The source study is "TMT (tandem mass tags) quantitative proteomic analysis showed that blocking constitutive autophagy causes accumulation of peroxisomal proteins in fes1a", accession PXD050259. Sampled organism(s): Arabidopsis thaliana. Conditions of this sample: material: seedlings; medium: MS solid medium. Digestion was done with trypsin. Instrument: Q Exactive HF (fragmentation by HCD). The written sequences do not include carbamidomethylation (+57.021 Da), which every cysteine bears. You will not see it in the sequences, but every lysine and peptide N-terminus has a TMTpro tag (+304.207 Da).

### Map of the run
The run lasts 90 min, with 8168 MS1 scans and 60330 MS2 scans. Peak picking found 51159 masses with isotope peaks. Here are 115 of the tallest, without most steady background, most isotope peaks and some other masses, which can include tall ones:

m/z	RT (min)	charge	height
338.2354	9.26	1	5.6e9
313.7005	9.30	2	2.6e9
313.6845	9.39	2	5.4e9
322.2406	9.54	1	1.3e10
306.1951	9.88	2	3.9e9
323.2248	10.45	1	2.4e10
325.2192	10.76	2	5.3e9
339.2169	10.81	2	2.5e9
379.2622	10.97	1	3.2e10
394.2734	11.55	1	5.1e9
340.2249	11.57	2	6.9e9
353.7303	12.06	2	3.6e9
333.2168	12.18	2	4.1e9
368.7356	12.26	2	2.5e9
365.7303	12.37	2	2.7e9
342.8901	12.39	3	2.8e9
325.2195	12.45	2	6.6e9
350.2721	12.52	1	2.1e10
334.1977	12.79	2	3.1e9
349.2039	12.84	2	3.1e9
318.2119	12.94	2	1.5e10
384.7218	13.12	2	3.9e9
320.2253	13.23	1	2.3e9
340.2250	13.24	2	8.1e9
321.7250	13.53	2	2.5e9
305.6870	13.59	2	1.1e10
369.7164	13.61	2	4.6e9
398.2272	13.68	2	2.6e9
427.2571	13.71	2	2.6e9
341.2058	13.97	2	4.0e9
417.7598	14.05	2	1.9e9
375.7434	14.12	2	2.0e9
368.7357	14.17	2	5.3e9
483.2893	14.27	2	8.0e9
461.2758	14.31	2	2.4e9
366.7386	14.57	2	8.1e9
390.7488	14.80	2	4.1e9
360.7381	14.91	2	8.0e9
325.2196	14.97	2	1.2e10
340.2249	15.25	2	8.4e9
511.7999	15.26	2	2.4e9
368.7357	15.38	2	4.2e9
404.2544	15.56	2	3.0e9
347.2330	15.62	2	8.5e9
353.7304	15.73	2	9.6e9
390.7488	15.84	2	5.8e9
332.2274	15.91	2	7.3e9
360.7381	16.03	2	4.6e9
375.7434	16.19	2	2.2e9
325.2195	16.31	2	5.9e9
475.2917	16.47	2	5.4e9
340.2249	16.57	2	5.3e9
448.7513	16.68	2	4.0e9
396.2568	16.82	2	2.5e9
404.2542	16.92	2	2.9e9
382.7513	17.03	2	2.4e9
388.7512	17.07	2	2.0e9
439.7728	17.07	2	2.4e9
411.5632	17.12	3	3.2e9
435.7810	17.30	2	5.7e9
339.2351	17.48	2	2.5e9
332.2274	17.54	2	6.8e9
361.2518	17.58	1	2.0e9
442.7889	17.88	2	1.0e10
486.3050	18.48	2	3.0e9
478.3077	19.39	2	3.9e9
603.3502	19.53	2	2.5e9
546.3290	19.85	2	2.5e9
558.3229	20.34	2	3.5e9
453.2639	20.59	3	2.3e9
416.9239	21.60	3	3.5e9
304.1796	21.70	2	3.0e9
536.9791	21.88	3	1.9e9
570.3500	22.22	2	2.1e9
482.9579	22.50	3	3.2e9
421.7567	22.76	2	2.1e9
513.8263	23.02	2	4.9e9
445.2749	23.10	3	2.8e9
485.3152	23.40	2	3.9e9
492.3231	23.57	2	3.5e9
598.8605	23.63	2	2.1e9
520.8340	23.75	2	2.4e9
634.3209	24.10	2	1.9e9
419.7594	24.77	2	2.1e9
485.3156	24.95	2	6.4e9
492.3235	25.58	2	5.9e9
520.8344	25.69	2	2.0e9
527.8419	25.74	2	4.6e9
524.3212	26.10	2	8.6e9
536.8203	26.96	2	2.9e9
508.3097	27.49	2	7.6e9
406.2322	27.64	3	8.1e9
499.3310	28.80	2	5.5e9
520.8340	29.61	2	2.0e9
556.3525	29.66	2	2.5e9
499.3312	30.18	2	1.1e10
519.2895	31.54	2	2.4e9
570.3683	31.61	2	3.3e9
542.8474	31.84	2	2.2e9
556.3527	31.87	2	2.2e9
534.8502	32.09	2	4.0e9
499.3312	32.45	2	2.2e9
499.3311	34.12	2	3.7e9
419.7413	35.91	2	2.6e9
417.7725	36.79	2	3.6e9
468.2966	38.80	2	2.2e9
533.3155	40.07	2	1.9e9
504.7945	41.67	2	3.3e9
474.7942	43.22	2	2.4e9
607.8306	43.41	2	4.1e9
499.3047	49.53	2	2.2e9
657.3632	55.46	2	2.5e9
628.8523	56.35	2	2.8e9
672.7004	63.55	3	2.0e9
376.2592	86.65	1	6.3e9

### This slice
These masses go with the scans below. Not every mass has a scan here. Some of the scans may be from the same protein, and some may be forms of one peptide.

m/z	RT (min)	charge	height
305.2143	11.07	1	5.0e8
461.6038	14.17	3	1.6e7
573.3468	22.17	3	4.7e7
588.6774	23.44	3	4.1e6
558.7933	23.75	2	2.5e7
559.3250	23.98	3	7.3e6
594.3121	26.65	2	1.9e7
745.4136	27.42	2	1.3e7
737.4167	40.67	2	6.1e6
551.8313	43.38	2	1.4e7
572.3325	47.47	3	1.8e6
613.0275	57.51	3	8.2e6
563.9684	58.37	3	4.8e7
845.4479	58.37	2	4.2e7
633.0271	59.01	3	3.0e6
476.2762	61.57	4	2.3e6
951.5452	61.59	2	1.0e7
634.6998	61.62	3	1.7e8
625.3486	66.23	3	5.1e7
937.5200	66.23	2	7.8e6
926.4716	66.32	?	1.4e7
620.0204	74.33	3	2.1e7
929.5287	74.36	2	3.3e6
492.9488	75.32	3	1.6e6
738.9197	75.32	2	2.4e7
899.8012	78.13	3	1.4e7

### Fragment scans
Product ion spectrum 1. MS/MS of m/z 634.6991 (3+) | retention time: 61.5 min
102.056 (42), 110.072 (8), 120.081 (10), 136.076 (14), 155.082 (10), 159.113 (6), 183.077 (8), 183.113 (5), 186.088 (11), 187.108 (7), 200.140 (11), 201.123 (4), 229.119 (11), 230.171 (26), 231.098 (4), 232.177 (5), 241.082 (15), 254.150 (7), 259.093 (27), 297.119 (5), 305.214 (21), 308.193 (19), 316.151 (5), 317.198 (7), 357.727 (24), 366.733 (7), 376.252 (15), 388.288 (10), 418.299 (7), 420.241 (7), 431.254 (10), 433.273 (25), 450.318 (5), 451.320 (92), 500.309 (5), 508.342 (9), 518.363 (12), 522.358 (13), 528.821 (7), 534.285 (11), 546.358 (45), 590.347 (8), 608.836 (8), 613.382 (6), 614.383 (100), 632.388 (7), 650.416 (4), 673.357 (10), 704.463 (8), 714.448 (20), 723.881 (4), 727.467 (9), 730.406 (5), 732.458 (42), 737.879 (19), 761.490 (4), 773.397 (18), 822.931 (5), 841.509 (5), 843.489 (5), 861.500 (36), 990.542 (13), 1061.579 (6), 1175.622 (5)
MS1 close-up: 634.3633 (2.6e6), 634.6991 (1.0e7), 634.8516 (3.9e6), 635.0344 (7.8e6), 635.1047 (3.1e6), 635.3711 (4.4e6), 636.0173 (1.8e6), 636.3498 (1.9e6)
Shortlist:
  AGISVEEANIYK - 99%
Protein: Elongation factor P (EF-P) family protein (At3g08740, A0A654F590)
Annotated peaks:
614.383  y2
451.320  y1
546.358  b3
102.056  Imm-E
732.458  b5
861.500  b6
259.093  int. EE
433.273  b2
305.214  whole tag
714.448  b5-H2O
376.252  b1
241.082  int. EE-H2O
136.076  Imm-Y
990.542  b7
518.363  a3
229.119  int. VE
186.088  int. AN
727.467  y3
704.463  a5
187.108  int. SV
159.113  int. SV-CO
1061.579  b8
841.509  y4
183.113  int. IS-H2O
843.489  b6-H2O
316.151  int. SVE
1175.622  b9
201.123  int. IS
231.098  int. EE-CO

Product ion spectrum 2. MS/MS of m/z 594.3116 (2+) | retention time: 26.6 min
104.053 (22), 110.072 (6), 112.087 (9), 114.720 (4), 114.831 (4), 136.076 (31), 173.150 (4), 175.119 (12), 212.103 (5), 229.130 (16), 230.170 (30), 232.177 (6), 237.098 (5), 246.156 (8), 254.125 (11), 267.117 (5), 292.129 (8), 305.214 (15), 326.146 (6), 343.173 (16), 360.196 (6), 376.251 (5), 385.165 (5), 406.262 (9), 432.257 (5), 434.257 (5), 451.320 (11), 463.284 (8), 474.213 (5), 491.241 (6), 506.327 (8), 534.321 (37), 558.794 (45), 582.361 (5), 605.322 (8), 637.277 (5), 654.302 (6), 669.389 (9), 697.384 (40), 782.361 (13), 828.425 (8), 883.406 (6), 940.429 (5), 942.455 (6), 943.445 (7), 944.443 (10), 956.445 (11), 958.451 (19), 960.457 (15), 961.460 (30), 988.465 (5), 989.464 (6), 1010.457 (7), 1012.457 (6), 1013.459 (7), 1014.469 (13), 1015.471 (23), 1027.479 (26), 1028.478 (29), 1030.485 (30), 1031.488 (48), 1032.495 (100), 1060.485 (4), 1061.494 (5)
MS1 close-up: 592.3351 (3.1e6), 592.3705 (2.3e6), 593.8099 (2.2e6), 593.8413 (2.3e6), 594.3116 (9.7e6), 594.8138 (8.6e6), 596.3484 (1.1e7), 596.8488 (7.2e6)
Shortlist:
  TGAYMNRA - 99%
Protein: Elongation factor P (EF-P) family protein (At3g08740, A0A654F590)
Annotated peaks:
697.384  b4
534.321  b3
136.076  Imm-Y
104.053  Imm-M
343.173  y3-NH3
229.130  y2-NH3
305.214  whole tag
782.361  y7
406.262  b1
112.087  Imm-R-NH3
669.389  a4
292.129  int. GAY
246.156  y2
463.284  b2
506.327  a3
828.425  b5
654.302  y5
360.196  y3
491.241  y4
637.277  y5-NH3
474.213  y4-NH3

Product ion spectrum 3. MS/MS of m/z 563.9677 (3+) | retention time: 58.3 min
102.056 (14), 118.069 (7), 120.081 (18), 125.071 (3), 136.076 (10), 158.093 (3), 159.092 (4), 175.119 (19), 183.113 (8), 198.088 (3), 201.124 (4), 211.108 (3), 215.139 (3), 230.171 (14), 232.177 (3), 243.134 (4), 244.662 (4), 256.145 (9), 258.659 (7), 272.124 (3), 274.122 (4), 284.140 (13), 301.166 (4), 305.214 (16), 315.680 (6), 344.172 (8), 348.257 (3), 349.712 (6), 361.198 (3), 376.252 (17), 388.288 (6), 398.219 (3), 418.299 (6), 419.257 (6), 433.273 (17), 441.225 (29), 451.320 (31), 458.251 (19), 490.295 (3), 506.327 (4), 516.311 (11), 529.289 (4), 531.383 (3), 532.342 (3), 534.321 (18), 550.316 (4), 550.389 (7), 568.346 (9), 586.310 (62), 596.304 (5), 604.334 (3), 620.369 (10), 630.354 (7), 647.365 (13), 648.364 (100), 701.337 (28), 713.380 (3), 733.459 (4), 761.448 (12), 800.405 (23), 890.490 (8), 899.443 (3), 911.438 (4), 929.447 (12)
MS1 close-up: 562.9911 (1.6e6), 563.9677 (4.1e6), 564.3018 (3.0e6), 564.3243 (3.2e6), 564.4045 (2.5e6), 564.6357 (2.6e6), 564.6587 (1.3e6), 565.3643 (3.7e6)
Shortlist:
  AGTNIEVDGAPWR - 99%
Protein: Elongation factor P (EF-P) family protein (At3g08740, A0A654F590)
Annotated peaks:
648.364  b4
586.310  y5
441.225  y3-NH3
701.337  y6
800.405  y7
175.119  y1
458.251  y3
534.321  b3
433.273  b2
376.252  b1
305.214  whole tag
102.056  Imm-E
284.140  int. PW
929.447  y8
761.448  b5
516.311  b3-H2O
620.369  a4
256.145  int. PW-CO
344.172  y2-NH3
890.490  b6
630.354  b4-H2O
911.438  y8-H2O
243.134  int. IE
529.289  y4
159.092  Imm-W
506.327  a3
158.093  y1-NH3
215.139  int. IE-CO
272.124  int. VDG
348.257  a1
361.198  y2

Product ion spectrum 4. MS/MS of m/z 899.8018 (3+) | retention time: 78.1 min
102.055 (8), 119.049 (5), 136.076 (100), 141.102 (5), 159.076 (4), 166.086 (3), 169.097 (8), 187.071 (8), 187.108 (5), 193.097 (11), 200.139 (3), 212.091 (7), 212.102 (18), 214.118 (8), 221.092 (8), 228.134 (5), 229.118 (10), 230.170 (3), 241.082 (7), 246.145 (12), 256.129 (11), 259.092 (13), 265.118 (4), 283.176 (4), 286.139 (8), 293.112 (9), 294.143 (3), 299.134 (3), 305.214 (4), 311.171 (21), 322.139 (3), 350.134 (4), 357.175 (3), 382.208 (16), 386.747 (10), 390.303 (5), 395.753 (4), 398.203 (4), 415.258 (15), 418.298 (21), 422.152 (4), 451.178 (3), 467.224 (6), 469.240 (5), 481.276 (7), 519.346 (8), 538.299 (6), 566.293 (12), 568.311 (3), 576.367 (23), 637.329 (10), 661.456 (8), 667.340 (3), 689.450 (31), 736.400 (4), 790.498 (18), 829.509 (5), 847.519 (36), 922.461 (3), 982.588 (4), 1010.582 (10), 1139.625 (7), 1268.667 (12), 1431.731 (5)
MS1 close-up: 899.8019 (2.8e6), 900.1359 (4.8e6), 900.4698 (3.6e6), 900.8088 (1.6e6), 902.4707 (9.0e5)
Shortlist:
  ITGITGYEEYPASPNVAVGEVNL - 99%
Protein: Large ribosomal subunit protein bL21c (RPL21, P51412)
Annotated peaks:
136.076  Imm-Y
847.519  b6
689.450  b4
576.367  b3
311.171  int. PNV
418.298  b1
212.102  int. PN
790.498  b5
382.208  int. PNVA
259.092  int. EE
1268.667  b9
566.293  int. PASPNV
246.145  y2
256.129  int. PAS
193.097  int. GY-CO
229.118  y2-NH3
1010.582  b7
293.112  int. YE
169.097  int. PA
214.118  int. NV
661.456  a4
519.346  b2
286.139  int. VGE
102.055  Imm-E
187.071  int. GE
221.092  int. GY
1139.625  b8
481.276  int. PNVAV
241.082  int. EE-H2O
538.299  int. PNVAVG
467.224  int. PASPN
228.134  y2-H2O
390.303  a1
141.102  int. PA-CO
829.509  b6-H2O
1431.731  b10
398.203  int. SPNV
982.588  a7
159.076  int. TG
422.152  int. YEE
265.118  int. YE-CO
350.134  int. GYE
305.214  whole tag
451.178  int. TGYE
357.175  int. AVGE
299.134  int. SPN
322.139  int. TGY

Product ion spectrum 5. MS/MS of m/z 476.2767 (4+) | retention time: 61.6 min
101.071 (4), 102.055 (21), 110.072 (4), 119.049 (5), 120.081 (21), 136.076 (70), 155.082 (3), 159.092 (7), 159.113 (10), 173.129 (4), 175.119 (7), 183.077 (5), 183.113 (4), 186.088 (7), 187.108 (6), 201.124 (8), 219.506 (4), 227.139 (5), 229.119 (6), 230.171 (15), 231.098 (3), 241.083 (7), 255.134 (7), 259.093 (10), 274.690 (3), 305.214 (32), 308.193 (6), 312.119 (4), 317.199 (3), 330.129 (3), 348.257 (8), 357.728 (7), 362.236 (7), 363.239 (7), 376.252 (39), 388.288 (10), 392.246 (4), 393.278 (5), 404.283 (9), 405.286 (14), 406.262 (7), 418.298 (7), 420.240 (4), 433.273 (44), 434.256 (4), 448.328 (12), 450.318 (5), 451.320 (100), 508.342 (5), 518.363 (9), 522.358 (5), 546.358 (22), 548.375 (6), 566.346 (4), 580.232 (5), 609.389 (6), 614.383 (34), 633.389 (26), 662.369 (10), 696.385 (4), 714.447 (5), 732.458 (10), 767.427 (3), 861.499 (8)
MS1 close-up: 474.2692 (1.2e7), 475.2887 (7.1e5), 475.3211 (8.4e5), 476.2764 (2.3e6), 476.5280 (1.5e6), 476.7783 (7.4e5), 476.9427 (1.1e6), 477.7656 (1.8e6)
Same neutral mass as scan 1, in a different charge state and at about the same time. Shared peaks include that scan's b1, b2, b3, b5, b6, y1 and y2.
Shortlist:
  AGISVEEANIYK - 99%
Protein: Elongation factor P (EF-P) family protein (At3g08740, A0A654F590)
Annotated peaks:
451.320  y1
136.076  Imm-Y
433.273  b2
376.252  b1
614.383  y2
305.214  whole tag
633.389  b4
546.358  b3
102.055  Imm-E
259.093  int. EE
732.458  b5
159.113  int. SV-CO
518.363  a3
861.499  b6
348.257  a1
201.124  int. IS
186.088  int. AN
241.083  int. EE-H2O
187.108  int. SV
229.119  int. VE
714.447  b5-H2O
312.119  int. EEA-H2O
173.129  int. IS-CO
183.113  int. IS-H2O
330.129  int. EEA
231.098  int. EE-CO

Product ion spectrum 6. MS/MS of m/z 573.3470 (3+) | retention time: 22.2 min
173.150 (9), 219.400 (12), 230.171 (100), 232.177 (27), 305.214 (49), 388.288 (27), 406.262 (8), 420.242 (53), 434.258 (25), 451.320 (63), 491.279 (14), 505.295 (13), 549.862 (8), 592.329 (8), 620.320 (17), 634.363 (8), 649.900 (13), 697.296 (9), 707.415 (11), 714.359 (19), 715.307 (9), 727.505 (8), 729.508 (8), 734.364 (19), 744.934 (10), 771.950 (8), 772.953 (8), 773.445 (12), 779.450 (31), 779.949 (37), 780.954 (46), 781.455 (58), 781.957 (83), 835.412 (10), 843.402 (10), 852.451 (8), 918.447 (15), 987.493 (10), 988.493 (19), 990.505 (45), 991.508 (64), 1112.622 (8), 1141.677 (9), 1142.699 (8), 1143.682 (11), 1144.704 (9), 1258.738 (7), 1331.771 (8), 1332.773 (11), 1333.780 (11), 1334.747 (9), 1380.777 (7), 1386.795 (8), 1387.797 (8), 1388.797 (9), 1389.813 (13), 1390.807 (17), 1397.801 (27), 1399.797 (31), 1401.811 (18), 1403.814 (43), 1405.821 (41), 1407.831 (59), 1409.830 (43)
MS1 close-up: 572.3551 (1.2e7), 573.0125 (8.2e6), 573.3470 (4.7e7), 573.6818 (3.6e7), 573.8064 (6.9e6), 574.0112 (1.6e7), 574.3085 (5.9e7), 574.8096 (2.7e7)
Shortlist:
  DAENTKK - 90%
Protein: GrpE protein homolog 2, mitochondrial (Mge2, Q8LB47)
Annotated peaks:
451.320  y1
420.242  b1
305.214  whole tag
734.364  b4
620.320  b3
491.279  b2
649.900  y6++
835.412  b5
634.363  b6++
549.862  y4++
592.329  a3

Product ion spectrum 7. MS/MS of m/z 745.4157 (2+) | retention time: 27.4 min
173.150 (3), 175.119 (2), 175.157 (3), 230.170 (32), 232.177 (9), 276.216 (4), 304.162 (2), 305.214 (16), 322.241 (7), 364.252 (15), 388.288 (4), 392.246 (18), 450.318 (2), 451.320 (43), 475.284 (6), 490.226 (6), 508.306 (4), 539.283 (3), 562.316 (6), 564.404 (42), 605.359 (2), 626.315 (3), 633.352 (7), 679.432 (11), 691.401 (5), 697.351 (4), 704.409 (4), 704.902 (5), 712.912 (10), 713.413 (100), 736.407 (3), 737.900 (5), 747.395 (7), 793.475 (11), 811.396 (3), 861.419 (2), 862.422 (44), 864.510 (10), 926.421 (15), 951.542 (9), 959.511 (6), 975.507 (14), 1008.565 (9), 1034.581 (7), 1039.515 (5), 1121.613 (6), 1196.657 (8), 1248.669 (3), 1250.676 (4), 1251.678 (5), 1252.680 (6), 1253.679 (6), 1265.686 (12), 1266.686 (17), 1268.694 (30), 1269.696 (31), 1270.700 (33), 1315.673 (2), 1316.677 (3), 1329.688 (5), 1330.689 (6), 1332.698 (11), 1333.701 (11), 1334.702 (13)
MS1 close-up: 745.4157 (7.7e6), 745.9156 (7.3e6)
Shortlist:
  SM[Oxidation]SANDIK - 99%
Protein: Elongation factor P (EF-P) family protein (At3g08740, A0A654F590)
Annotated peaks:
713.413  precursor-CH4SO++
862.422  b6-CH4SO
451.320  y1
564.404  y2
392.246  b1
305.214  whole tag
926.421  b6
364.252  a1
975.507  b7-CH4SO
679.432  y3
793.475  y4
864.510  y5
951.542  y6
747.395  b5-CH4SO
633.352  b4-CH4SO
1034.581  y7-CH4SO
475.284  b2-CH4SO
562.316  b3-CH4SO
1039.515  b7
697.351  b4
539.283  b2
811.396  b5
626.315  b3
736.407  precursor-H2O++

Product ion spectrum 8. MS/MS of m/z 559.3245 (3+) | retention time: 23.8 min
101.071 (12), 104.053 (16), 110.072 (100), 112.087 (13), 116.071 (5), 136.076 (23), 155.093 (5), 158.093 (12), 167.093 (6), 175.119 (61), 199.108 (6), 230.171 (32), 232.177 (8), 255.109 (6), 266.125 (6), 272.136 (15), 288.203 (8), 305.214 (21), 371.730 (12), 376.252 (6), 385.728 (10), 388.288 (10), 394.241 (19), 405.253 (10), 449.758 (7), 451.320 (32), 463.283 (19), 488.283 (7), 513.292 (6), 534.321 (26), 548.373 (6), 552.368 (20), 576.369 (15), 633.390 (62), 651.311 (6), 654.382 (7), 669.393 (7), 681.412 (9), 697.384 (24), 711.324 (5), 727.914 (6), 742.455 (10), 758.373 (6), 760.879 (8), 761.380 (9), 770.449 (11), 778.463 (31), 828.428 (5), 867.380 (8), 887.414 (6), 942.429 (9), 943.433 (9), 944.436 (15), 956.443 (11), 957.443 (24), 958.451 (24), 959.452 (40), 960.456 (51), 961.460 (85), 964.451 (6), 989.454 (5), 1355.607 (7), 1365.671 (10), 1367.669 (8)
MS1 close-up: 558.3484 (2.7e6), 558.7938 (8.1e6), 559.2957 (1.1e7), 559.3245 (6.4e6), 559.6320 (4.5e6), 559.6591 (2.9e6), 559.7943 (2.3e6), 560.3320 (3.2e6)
Shortlist:
  GTLGHQPETK - 99%
Protein: RCC1-like domain-containing protein (At3g02510, A0A654F3G4)
Annotated peaks:
110.072  Imm-H
633.390  b4
451.320  y1
778.463  y4
305.214  whole tag
552.368  y2
463.283  b2
576.369  b3
101.071  Imm-Q
770.449  b5
385.728  b5++
742.455  a5
681.412  y3
449.758  b6++
548.373  a3
513.292  y6-H2O++
Likely interfering peptide: TGAYMNR, charge 2, m/z 558.79; its peaks: y1 175.119, b3 534.321, b4 697.384, y6 711.324, b5 828.428

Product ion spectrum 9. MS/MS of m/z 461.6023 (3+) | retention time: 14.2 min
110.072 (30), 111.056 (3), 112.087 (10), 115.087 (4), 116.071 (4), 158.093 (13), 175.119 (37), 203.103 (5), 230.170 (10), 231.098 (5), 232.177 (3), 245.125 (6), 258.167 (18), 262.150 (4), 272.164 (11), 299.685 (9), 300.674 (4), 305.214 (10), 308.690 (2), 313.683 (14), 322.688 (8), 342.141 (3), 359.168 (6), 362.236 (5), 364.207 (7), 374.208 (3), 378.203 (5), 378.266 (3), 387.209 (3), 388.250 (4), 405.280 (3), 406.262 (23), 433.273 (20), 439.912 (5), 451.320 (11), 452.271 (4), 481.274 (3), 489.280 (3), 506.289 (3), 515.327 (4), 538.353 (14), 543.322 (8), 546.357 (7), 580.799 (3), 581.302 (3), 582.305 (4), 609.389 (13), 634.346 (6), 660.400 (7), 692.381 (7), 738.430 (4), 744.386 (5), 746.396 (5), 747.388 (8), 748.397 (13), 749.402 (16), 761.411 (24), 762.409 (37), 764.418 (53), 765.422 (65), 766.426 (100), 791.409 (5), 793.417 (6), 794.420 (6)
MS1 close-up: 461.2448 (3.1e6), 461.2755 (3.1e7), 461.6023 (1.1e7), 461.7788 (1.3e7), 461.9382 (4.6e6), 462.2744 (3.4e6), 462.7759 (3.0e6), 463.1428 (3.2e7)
Shortlist:
  THTEASK via the M+1 peak - 99%
Protein: GrpE protein homolog 2, mitochondrial (Mge2, Q8LB47)
Annotated peaks:
110.072  Imm-H
406.262  b1
313.683  b3-H2O++
538.353  y2
609.389  y3
272.164  b2++
451.320  y1
305.214  whole tag
322.688  b3++
543.322  b2
378.203  b4-H2O++
738.430  y4
515.327  a2
387.209  b4++
378.266  a1

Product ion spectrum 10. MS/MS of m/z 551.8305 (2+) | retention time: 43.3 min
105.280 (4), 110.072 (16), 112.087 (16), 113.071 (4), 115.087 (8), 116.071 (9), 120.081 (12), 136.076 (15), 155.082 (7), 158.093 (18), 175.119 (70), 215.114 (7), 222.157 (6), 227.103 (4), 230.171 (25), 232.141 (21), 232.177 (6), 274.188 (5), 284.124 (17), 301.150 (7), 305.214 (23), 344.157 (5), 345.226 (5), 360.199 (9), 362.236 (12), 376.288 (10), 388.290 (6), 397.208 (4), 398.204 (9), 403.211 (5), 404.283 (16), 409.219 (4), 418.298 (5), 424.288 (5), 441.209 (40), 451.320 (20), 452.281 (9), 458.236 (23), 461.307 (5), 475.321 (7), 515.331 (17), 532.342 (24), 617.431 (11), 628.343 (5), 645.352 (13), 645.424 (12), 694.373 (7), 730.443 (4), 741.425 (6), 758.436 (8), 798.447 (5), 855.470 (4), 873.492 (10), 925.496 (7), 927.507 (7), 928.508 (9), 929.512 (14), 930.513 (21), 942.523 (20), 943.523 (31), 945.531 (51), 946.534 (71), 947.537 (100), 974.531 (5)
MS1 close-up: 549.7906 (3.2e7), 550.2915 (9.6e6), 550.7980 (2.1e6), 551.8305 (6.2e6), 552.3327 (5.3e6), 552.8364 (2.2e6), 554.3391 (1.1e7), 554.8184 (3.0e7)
Shortlist:
  GIGIPGER - 75%
Protein: BZIP protein, putative; 48652-45869 (At1g52320, Q9C824), if the peptide is right
Annotated peaks:
175.119  y1
441.209  y4-NH3
532.342  b3
305.214  whole tag
458.236  y4
158.093  y1-NH3
284.124  int. PGE
112.087  Imm-R-NH3
645.424  b4
362.236  b1
617.431  a4
475.321  b2
741.425  y7
628.343  y6
344.157  y3-NH3
397.208  int. IPGE

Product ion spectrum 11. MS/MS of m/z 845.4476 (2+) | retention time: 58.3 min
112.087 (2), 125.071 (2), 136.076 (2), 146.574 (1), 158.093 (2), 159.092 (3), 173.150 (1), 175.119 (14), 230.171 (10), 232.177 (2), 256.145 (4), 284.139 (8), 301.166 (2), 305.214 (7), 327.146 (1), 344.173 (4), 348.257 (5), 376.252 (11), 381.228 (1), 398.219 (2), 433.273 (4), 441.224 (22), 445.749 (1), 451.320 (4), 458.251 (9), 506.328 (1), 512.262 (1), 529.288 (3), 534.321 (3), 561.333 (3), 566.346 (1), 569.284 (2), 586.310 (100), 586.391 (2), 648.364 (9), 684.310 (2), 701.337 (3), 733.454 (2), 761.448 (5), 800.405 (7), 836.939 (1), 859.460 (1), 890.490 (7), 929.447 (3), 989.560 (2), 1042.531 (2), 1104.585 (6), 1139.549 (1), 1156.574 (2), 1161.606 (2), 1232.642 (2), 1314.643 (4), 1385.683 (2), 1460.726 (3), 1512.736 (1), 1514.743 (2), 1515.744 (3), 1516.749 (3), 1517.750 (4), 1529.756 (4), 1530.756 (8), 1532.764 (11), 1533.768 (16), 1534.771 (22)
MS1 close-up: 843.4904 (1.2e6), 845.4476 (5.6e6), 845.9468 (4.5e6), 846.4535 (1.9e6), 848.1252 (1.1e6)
Same neutral mass as scan 3, at another charge and at about the same time. The peaks in common include that scan's b6, y1, y3, y4, y5, y6, y7 and y8.
Shortlist:
  AGTNIEVDGAPWR - 99%
Protein: Elongation factor P (EF-P) family protein (At3g08740, A0A654F590)
Annotated peaks:
586.310  y5
441.224  y3-NH3
175.119  y1
376.252  b1
648.364  b4
458.251  y3
284.139  int. PW
800.405  y7
890.490  b6
305.214  whole tag
1104.585  b8
348.257  a1
761.448  b5
256.145  int. PW-CO
1314.643  y12
344.173  y2-NH3
433.273  b2
701.337  y6
929.447  y8
159.092  Imm-W
529.288  y4
534.321  b3
1042.531  y9
158.093  y1-NH3
1232.642  b10
112.087  Imm-R-NH3
1161.606  b9
569.284  y5-NH3
733.454  a5
1156.574  y10
684.310  y6-NH3
989.560  b7
1139.549  y10-NH3
836.939  precursor-NH3++
506.328  a3
512.262  y4-NH3

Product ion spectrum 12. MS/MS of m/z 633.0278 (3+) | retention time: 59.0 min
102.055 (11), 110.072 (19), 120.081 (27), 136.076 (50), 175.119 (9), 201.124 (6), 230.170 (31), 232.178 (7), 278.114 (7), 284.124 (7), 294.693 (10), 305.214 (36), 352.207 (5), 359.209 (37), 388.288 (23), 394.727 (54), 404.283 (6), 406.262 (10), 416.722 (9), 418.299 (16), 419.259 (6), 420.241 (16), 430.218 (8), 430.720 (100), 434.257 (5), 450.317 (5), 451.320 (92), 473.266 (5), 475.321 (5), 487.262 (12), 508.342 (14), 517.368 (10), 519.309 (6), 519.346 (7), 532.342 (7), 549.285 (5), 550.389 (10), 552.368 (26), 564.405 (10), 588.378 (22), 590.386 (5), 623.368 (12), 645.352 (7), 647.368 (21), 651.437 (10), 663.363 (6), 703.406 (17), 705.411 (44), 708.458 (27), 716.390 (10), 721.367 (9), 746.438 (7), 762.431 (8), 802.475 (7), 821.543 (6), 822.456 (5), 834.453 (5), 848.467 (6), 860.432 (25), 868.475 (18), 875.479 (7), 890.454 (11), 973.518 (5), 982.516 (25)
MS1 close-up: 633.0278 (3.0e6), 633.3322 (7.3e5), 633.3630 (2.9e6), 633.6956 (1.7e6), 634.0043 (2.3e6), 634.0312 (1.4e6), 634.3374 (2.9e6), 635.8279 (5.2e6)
Shortlist:
  TLDAYNIVDHK - 98%
Protein: Thiohydroximate-O-sulfate sulfur/sulfate-lyase (nitrile-forming) NSP2 (NSP2, O49326)
Annotated peaks:
451.320  y1
136.076  Imm-Y
705.411  b4
305.214  whole tag
982.516  b6
588.378  y2
110.072  Imm-H
868.475  b5
703.406  y3
294.693  y2++
406.262  b1
802.475  y4
519.346  b2
352.207  y3++

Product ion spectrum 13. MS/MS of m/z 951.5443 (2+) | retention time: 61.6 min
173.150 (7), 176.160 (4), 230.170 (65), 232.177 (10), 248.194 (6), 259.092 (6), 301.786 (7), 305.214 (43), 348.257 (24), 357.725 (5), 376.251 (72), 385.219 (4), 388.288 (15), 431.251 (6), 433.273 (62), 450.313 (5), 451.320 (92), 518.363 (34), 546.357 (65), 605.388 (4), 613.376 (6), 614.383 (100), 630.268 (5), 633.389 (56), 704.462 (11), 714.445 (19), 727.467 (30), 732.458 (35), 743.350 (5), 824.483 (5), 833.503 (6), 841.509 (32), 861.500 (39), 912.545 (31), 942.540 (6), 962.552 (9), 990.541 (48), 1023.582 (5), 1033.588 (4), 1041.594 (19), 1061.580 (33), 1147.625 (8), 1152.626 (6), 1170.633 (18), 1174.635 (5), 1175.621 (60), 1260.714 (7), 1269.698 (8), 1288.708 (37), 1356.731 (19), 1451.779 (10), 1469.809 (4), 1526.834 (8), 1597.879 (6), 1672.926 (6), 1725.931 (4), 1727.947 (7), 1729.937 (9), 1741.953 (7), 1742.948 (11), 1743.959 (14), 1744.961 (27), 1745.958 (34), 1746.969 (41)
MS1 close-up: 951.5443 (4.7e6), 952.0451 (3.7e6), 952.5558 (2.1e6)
Same neutral mass as scan 1, in a different charge state and at about the same time. The peaks in common include scan 1's b6, b7, b8, b9, y1, y2, y3 and y4.
Shortlist:
  AGISVEEANIYK - 99%
Protein: Elongation factor P (EF-P) family protein (At3g08740, A0A654F590)
Annotated peaks:
614.383  y2
451.320  y1
376.251  b1
546.357  b3
433.273  b2
1175.621  b9
633.389  b4
990.541  b7
305.214  whole tag
861.500  b6
1288.708  b10
732.458  b5
518.363  a3
1061.580  b8
841.509  y4
912.545  y5
727.467  y3
348.257  a1
1356.731  y9
714.445  b5-H2O
1041.594  y6
1170.633  y7
704.462  a5
1451.779  b11
962.552  a7
1526.834  y11
1147.625  a9
1269.698  y8
1260.714  a10
259.092  int. EE
942.540  precursor-H2O++
833.503  a6
1152.626  y7-H2O
824.483  y4-NH3
1023.582  y6-H2O
1469.809  y10
1033.588  a8

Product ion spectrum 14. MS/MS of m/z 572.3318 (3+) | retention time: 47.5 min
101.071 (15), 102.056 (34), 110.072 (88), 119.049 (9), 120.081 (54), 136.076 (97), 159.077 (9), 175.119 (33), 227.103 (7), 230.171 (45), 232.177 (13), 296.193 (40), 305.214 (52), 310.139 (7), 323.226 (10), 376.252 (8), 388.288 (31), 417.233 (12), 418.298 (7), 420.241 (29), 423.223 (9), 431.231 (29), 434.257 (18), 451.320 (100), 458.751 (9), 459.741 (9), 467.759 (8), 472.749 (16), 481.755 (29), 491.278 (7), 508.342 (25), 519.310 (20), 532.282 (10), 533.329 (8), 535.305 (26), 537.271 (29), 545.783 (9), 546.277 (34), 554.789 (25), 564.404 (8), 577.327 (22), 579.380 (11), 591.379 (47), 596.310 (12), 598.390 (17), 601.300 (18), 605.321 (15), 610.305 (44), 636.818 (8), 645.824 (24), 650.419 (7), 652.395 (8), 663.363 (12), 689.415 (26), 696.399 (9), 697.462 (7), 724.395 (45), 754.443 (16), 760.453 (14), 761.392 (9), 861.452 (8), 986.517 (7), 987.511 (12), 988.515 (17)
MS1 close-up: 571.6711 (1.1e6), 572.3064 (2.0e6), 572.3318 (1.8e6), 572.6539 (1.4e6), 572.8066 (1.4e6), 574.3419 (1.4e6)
Shortlist:
  DVIGAAETGSGK via the M+2 peak - 99%
Protein: DEAD-box ATP-dependent RNA helicase 13 (RH13, Q93Y39)
Annotated peaks:
451.320  y1
305.214  whole tag
102.056  Imm-E
420.241  b1
689.415  b4
508.342  y2
519.310  b2
760.453  b5
652.395  y4

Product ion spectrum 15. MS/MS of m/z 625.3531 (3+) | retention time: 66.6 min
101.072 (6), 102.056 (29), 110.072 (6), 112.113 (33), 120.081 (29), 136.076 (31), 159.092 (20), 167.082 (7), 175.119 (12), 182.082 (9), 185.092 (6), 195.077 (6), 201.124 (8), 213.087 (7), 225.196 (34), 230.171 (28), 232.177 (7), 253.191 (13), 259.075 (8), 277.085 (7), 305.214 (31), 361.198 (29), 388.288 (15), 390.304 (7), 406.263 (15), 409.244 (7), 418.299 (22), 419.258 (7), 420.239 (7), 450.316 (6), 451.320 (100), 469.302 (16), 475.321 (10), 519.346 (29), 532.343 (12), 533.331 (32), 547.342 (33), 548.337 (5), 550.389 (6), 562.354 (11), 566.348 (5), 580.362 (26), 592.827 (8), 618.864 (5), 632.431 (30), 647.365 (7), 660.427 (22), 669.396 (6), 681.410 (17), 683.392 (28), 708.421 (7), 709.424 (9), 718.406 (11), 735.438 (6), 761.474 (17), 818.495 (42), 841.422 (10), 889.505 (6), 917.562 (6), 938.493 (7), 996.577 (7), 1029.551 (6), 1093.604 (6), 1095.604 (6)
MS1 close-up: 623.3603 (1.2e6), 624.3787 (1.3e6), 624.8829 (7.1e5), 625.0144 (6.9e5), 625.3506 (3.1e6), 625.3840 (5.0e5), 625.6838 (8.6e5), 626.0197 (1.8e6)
Shortlist:
  TLLEGVEM[Oxidation]TEK - 99%
Protein: GrpE protein homolog 2, mitochondrial (Mge2, Q8LB47)
Annotated peaks:
451.320  y1
818.495  b5
305.214  whole tag
632.431  b3
519.346  b2
102.056  Imm-E
580.362  y2
681.410  y3
761.474  b4
406.263  b1
562.354  y2-H2O
917.562  b6

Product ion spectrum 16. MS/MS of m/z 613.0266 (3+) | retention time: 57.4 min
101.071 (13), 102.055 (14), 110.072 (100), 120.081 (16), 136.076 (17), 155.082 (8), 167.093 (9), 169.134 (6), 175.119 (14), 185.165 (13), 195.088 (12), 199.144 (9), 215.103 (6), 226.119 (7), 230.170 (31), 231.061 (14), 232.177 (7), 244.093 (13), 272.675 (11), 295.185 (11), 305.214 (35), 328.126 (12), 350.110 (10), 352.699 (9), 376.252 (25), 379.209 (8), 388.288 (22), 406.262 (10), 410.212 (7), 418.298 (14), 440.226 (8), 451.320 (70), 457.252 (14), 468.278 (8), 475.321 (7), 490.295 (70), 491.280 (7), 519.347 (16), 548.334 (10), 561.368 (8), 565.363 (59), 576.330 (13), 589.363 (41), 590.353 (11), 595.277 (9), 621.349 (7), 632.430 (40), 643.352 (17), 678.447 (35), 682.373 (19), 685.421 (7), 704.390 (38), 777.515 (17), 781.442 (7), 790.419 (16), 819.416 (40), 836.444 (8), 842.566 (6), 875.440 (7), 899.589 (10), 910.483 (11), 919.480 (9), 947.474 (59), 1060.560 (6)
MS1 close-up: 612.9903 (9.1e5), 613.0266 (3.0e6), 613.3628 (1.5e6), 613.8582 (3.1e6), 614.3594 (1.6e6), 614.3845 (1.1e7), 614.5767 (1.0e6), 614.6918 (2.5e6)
Shortlist:
  ANVDDQIVLNK - 99%
Protein: Large ribosomal subunit protein bL21c (RPL21, P51412)
Annotated peaks:
490.295  b2
451.320  y1
565.363  y2
947.474  b6
589.363  b3
819.416  b5
704.390  b4
678.447  y3
305.214  whole tag
376.252  b1
777.515  y4
101.071  Imm-Q
548.334  y2-NH3
919.480  a6
561.368  a3
1060.560  b7

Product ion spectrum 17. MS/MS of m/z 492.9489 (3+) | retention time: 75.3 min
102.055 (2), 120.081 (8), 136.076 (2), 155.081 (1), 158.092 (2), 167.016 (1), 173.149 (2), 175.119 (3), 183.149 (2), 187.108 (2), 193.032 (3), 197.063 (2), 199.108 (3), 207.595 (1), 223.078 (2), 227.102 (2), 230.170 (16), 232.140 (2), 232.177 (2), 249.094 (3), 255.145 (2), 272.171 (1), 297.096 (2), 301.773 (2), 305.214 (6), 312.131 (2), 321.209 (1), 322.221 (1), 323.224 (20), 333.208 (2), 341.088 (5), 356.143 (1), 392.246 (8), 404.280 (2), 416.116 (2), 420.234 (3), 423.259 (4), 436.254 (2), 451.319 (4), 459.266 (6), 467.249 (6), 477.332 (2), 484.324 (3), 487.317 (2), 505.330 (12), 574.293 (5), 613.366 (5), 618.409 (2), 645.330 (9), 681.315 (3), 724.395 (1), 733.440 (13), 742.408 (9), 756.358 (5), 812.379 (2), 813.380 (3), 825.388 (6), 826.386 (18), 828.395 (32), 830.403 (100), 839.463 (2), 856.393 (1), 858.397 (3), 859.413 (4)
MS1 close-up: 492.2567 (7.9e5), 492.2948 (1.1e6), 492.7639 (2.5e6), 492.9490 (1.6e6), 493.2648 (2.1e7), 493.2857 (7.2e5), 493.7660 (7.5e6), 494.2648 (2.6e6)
Shortlist:
  SLLDVADNLGR - 99%
Protein: GrpE protein homolog 2, mitochondrial (Mge2, Q8LB47)
Annotated peaks:
733.440  b4
505.330  b2
645.330  y6
392.246  b1
459.266  y4
305.214  whole tag
574.293  y5
175.119  y1
232.140  y2
477.332  a2
487.317  b2-H2O
618.409  b3
158.092  y1-NH3

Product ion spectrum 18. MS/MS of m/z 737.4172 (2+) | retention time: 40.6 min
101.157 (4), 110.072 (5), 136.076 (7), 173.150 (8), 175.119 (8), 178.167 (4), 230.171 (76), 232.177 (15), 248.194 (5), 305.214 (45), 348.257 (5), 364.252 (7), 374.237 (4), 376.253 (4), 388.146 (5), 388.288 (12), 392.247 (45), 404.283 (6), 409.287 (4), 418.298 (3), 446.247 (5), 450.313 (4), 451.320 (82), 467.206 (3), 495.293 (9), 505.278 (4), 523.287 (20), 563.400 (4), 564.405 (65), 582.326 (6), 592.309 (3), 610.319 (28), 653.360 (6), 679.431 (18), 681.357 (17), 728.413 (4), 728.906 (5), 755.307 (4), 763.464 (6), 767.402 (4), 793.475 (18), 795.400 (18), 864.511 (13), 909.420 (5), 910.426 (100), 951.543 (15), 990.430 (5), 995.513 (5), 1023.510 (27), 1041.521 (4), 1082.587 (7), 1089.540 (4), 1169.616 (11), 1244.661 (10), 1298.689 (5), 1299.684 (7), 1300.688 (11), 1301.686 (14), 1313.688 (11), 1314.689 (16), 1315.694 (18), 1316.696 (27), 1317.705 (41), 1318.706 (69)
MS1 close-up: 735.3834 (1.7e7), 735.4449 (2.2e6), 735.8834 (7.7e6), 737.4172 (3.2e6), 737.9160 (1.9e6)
Relative to scan 7, this peptide measures about 16.00 Da lighter. Shared peaks include scan 7's b1, y1, y2, y3, y4, y5 and y6. Moved by the same mass: that scan's b2 to 523.287, b3 to 610.319, b4 to 681.357, b5 to 795.400, b6 to 910.426.
Shortlist:
  SMSANDIK - 99%
Protein: Elongation factor P (EF-P) family protein (At3g08740, A0A654F590)
Annotated peaks:
910.426  b6
451.320  y1
564.405  y2
392.247  b1
305.214  whole tag
610.319  b3
1023.510  b7
523.287  b2
795.400  b5
793.475  y4
679.431  y3
681.357  b4
951.543  y6
864.511  y5
495.293  a2
1082.587  y7
364.252  a1
653.360  a4
582.326  a3
995.513  a7
388.146  int. SAND
728.906  precursor-NH3++
505.278  b2-H2O
767.402  a5
728.413  precursor-H2O++
592.309  b3-H2O

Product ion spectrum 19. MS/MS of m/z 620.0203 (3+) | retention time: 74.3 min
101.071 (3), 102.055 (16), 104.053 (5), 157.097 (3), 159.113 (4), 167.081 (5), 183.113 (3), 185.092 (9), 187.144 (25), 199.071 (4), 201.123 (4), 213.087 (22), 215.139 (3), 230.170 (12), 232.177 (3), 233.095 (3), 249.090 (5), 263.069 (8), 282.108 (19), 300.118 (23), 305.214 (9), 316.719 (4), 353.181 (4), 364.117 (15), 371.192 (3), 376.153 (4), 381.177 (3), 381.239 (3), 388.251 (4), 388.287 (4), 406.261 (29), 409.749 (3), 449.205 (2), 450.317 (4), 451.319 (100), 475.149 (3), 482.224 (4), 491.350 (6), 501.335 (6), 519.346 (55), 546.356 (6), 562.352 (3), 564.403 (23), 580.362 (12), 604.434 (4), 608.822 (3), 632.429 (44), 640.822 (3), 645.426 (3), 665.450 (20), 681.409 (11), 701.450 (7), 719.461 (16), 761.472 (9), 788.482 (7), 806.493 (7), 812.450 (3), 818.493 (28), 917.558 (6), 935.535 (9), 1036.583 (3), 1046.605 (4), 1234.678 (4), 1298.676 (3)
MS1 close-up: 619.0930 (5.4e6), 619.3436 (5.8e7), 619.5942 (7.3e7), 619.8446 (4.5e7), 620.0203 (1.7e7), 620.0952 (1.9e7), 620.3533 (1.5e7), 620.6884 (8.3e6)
Against scan 15, this peptide measures about 16.00 Da lighter. Shared peaks include scan 15's b2, b3, b4, b5, b6, y1, y2 and y3.
Shortlist:
  TLLEGVEMTEK - 99%
Protein: GrpE protein homolog 2, mitochondrial (Mge2, Q8LB47)
Annotated peaks:
451.319  y1
519.346  b2
632.429  b3
406.261  b1
818.493  b5
102.055  Imm-E
580.362  y2
681.409  y3
761.472  b4
305.214  whole tag
491.350  a2
501.335  b2-H2O
917.558  b6
104.053  Imm-M
604.434  a3
1046.605  b7
157.097  int. GV
812.450  y4
233.095  int. MT
562.352  y2-H2O
Likely interfering peptide: TILSSETM[Oxidation]DIPDSVTIK, charge 4, m/z 619.34; its peaks: y2 564.403, y3 665.450, b4 719.461, b5 806.493, b6 935.535, b7 1036.583

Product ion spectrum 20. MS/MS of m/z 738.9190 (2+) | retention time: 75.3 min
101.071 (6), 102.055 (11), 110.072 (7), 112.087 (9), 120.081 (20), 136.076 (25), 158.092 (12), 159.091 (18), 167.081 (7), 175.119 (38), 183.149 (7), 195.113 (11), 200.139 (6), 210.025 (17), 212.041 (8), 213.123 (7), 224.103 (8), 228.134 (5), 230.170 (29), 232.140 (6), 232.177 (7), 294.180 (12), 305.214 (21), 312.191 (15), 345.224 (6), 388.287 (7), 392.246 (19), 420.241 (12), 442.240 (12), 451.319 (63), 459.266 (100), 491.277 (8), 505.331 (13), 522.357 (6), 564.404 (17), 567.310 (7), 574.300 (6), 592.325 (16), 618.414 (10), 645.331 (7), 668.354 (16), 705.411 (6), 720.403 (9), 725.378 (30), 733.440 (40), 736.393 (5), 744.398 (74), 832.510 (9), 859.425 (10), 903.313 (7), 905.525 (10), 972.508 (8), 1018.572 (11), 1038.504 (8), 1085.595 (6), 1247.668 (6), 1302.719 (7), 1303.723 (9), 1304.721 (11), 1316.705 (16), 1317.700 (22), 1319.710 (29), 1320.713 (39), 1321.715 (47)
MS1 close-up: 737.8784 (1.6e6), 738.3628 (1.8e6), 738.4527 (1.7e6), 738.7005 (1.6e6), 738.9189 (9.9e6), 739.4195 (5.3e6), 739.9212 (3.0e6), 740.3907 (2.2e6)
The same neutral mass as scan 17, in a different charge state and at about the same time. The peaks in common include that scan's b1, b2, b3, b4, y1, y2, y4 and y6.
Shortlist:
  SLLDVADNLGR - 99%
Protein: GrpE protein homolog 2, mitochondrial (Mge2, Q8LB47)
Annotated peaks:
459.266  y4
744.398  y7
733.440  b4
175.119  y1
305.214  whole tag
392.246  b1
505.331  b2
442.240  y4-NH3
158.092  y1-NH3
1018.572  b7
1304.721  b10 2nd isotope
618.414  b3
859.425  y8
832.510  b5
1303.723  b10 isotope
112.087  Imm-R-NH3
972.508  y9
1302.719  b10
645.331  y6
345.224  y3
232.140  y2
1085.595  y10

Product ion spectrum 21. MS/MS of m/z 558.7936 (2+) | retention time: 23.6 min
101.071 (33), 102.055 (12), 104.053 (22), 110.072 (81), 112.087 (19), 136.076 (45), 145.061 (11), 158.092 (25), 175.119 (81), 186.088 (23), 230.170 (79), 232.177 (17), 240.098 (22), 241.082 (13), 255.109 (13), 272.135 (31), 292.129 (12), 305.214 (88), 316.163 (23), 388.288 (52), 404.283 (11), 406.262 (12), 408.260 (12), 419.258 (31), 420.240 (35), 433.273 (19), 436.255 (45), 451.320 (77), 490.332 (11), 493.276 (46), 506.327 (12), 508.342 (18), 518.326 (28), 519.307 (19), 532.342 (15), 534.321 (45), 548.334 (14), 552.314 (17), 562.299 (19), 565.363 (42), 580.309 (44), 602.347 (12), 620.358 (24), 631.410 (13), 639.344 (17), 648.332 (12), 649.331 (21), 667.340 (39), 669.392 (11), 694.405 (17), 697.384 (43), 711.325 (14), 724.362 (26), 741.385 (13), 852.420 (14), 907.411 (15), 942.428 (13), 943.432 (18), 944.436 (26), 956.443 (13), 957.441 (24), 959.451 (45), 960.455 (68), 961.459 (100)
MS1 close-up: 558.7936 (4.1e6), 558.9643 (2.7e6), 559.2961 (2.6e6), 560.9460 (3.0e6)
Compared with scan 2, the neutral mass is about 71.04 Da lighter. Recurring here: that scan's b1, b3 and b4. Shifted by that mass: scan 2's y2 to 175.119 (y1 here), y7 to 711.325 (y6 here).
Shortlist:
  TGAYMNR - 95%
Protein: Elongation factor P (EF-P) family protein (At3g08740, A0A654F590)
Annotated peaks:
305.214  whole tag
175.119  y1
534.321  b3
136.076  Imm-Y
697.384  b4
272.135  y2-NH3
158.092  y1-NH3
104.053  Imm-M
112.087  Imm-R-NH3
711.325  y6
406.262  b1
506.327  a3
669.392  a4
Likely interfering peptide: MGSSGQQENK, charge 3, m/z 558.63; its peaks: y1 451.320, b2 493.276, y2 565.363, b3 580.309, b4 667.340, y3 694.405, b5 724.362, b6 852.420

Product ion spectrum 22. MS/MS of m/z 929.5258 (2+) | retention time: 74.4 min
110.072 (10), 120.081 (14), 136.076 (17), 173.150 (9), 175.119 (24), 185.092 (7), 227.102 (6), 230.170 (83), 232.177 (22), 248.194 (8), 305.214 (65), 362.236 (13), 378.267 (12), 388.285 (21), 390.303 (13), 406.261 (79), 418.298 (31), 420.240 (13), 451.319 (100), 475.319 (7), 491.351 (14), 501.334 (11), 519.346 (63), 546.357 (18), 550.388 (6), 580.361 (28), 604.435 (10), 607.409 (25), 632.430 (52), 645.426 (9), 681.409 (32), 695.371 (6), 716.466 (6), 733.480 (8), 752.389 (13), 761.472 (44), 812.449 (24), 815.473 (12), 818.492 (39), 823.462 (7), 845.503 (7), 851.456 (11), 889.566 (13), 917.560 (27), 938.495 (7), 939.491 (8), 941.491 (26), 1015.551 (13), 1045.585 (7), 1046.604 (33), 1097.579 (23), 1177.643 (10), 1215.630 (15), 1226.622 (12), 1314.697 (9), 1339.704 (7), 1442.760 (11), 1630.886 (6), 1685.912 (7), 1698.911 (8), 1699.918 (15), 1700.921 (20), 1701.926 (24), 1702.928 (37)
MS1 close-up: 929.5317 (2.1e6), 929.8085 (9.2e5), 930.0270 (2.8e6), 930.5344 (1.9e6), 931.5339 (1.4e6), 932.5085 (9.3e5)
Same neutral mass as scan 19, at another charge and at about the same time. Recurring here: scan 19's b4, b5, b6, b7, y1, y2, y3 and y4.
Shortlist:
  TLLEGVEMTEK - 99%
Protein: GrpE protein homolog 2, mitochondrial (Mge2, Q8LB47)
Annotated peaks:
451.319  y1
406.261  b1
305.214  whole tag
519.346  b2
632.430  b3
761.472  b4
818.492  b5
1046.604  b7
681.409  y3
580.361  y2
917.560  b6
941.491  y5
812.449  y4
1097.579  y7
491.351  a2
889.566  a6
1226.622  y8
378.267  a1
501.334  b2-H2O
1177.643  b8
604.435  a3
733.480  a4
1339.704  y9
Likely interfering peptide: DFQGVSPSSFDGNGNYSIGVK, charge 3, m/z 928.48; its peaks: y2 550.388, y3 607.409, b3 695.371, b4 752.389, b5 851.456

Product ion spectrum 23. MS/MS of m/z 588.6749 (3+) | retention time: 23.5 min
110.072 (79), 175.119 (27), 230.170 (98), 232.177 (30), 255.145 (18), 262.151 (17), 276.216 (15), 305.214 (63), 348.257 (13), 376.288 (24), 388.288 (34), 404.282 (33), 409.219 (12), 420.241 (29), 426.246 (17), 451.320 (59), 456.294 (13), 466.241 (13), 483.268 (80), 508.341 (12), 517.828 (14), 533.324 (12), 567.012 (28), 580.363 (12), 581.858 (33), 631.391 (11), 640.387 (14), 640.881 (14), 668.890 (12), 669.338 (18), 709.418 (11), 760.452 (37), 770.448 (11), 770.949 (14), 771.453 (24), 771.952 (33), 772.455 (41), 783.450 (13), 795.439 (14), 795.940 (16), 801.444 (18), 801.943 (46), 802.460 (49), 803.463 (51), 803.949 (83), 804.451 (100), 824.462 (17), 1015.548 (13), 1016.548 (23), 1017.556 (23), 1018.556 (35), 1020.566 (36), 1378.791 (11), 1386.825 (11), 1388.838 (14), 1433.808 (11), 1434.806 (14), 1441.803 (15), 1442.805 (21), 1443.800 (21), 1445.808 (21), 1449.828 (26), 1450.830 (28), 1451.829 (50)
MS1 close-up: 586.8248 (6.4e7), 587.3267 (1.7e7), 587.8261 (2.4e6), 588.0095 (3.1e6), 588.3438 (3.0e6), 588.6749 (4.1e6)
Shortlist:
  VEQKGEGPGPR via the M+2 peak - 99%
Protein: Thiohydroximate-O-sulfate sulfur/sulfate-lyase (nitrile-forming) NSP2 (NSP2, O49326)
Annotated peaks:
483.268  y5
305.214  whole tag
404.282  b1
175.119  y1
376.288  a1
669.338  y7
255.145  y2-NH3
426.246  y4
640.387  b6++
1434.806  b8 isotope
466.241  y5-NH3
533.324  b2
409.219  y4-NH3
668.890  b7++
1433.808  b8

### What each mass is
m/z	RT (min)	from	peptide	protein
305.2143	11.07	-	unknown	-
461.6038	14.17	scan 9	THTEASK via the M+1 peak	Mge2
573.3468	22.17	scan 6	DAENTKK	Mge2
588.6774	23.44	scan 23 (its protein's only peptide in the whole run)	VEQKGEGPGPR via the M+2 peak	NSP2 (rests on one peptide)
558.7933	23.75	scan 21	TGAYMNR	Elongation factor P (EF-P) family protein (A0A654F590)
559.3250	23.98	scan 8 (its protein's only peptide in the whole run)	GTLGHQPETK	RCC1-like domain-containing protein (A0A654F3G4) (rests on one peptide)
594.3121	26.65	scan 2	TGAYMNRA	Elongation factor P (EF-P) family protein (A0A654F590)
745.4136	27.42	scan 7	SM[Oxidation]SANDIK	Elongation factor P (EF-P) family protein (A0A654F590)
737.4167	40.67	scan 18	SMSANDIK	Elongation factor P (EF-P) family protein (A0A654F590)
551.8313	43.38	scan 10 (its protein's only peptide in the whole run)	GIGIPGER (uncertain)	BZIP protein, putative; 48652-45869 (Q9C824), if the peptide is right (rests on one peptide)
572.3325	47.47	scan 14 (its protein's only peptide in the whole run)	DVIGAAETGSGK via the M+2 peak	RH13 (rests on one peptide)
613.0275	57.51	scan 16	ANVDDQIVLNK	RPL21
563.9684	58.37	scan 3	AGTNIEVDGAPWR	Elongation factor P (EF-P) family protein (A0A654F590)
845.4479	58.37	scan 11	AGTNIEVDGAPWR	Elongation factor P (EF-P) family protein (A0A654F590)
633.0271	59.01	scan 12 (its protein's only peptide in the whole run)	TLDAYNIVDHK	NSP2 (rests on one peptide)
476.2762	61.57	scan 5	AGISVEEANIYK	Elongation factor P (EF-P) family protein (A0A654F590)
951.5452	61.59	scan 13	AGISVEEANIYK	Elongation factor P (EF-P) family protein (A0A654F590)
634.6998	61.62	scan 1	AGISVEEANIYK	Elongation factor P (EF-P) family protein (A0A654F590)
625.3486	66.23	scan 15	TLLEGVEM[Oxidation]TEK	Mge2
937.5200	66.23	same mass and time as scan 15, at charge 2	TLLEGVEM[Oxidation]TEK	Mge2
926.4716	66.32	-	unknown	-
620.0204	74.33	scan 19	TLLEGVEMTEK	Mge2
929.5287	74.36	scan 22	TLLEGVEMTEK	Mge2
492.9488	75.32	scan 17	SLLDVADNLGR	Mge2
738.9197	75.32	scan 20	SLLDVADNLGR	Mge2
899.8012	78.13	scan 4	ITGITGYEEYPASPNVAVGEVNL	RPL21

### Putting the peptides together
- Scans 1, 2, 3, 5, 7, 11, 13, 18 and 21: 5 peptides of Elongation factor P (EF-P) family protein (At3g08740, A0A654F590). These scans cover residues 52-72, 107-118 and 229-236 of its 236 residues.
- Scans 4 and 16: 2 peptides of Large ribosomal subunit protein bL21c (RPL21, P51412). These scans cover residues 127-137 and 198-220 of its 220 residues.
- Scans 6, 9, 15, 17, 19, 20 and 22: 4 peptides of GrpE protein homolog 2, mitochondrial (Mge2, Q8LB47). These scans cover residues 80-86, 186-192, 201-211 and 238-248 of its 327 residues.
- Scans 12 and 23: 2 peptides of Thiohydroximate-O-sulfate sulfur/sulfate-lyase (nitrile-forming) NSP2 (NSP2, O49326). These scans cover residues 157-167 and 296-306 of its 471 residues.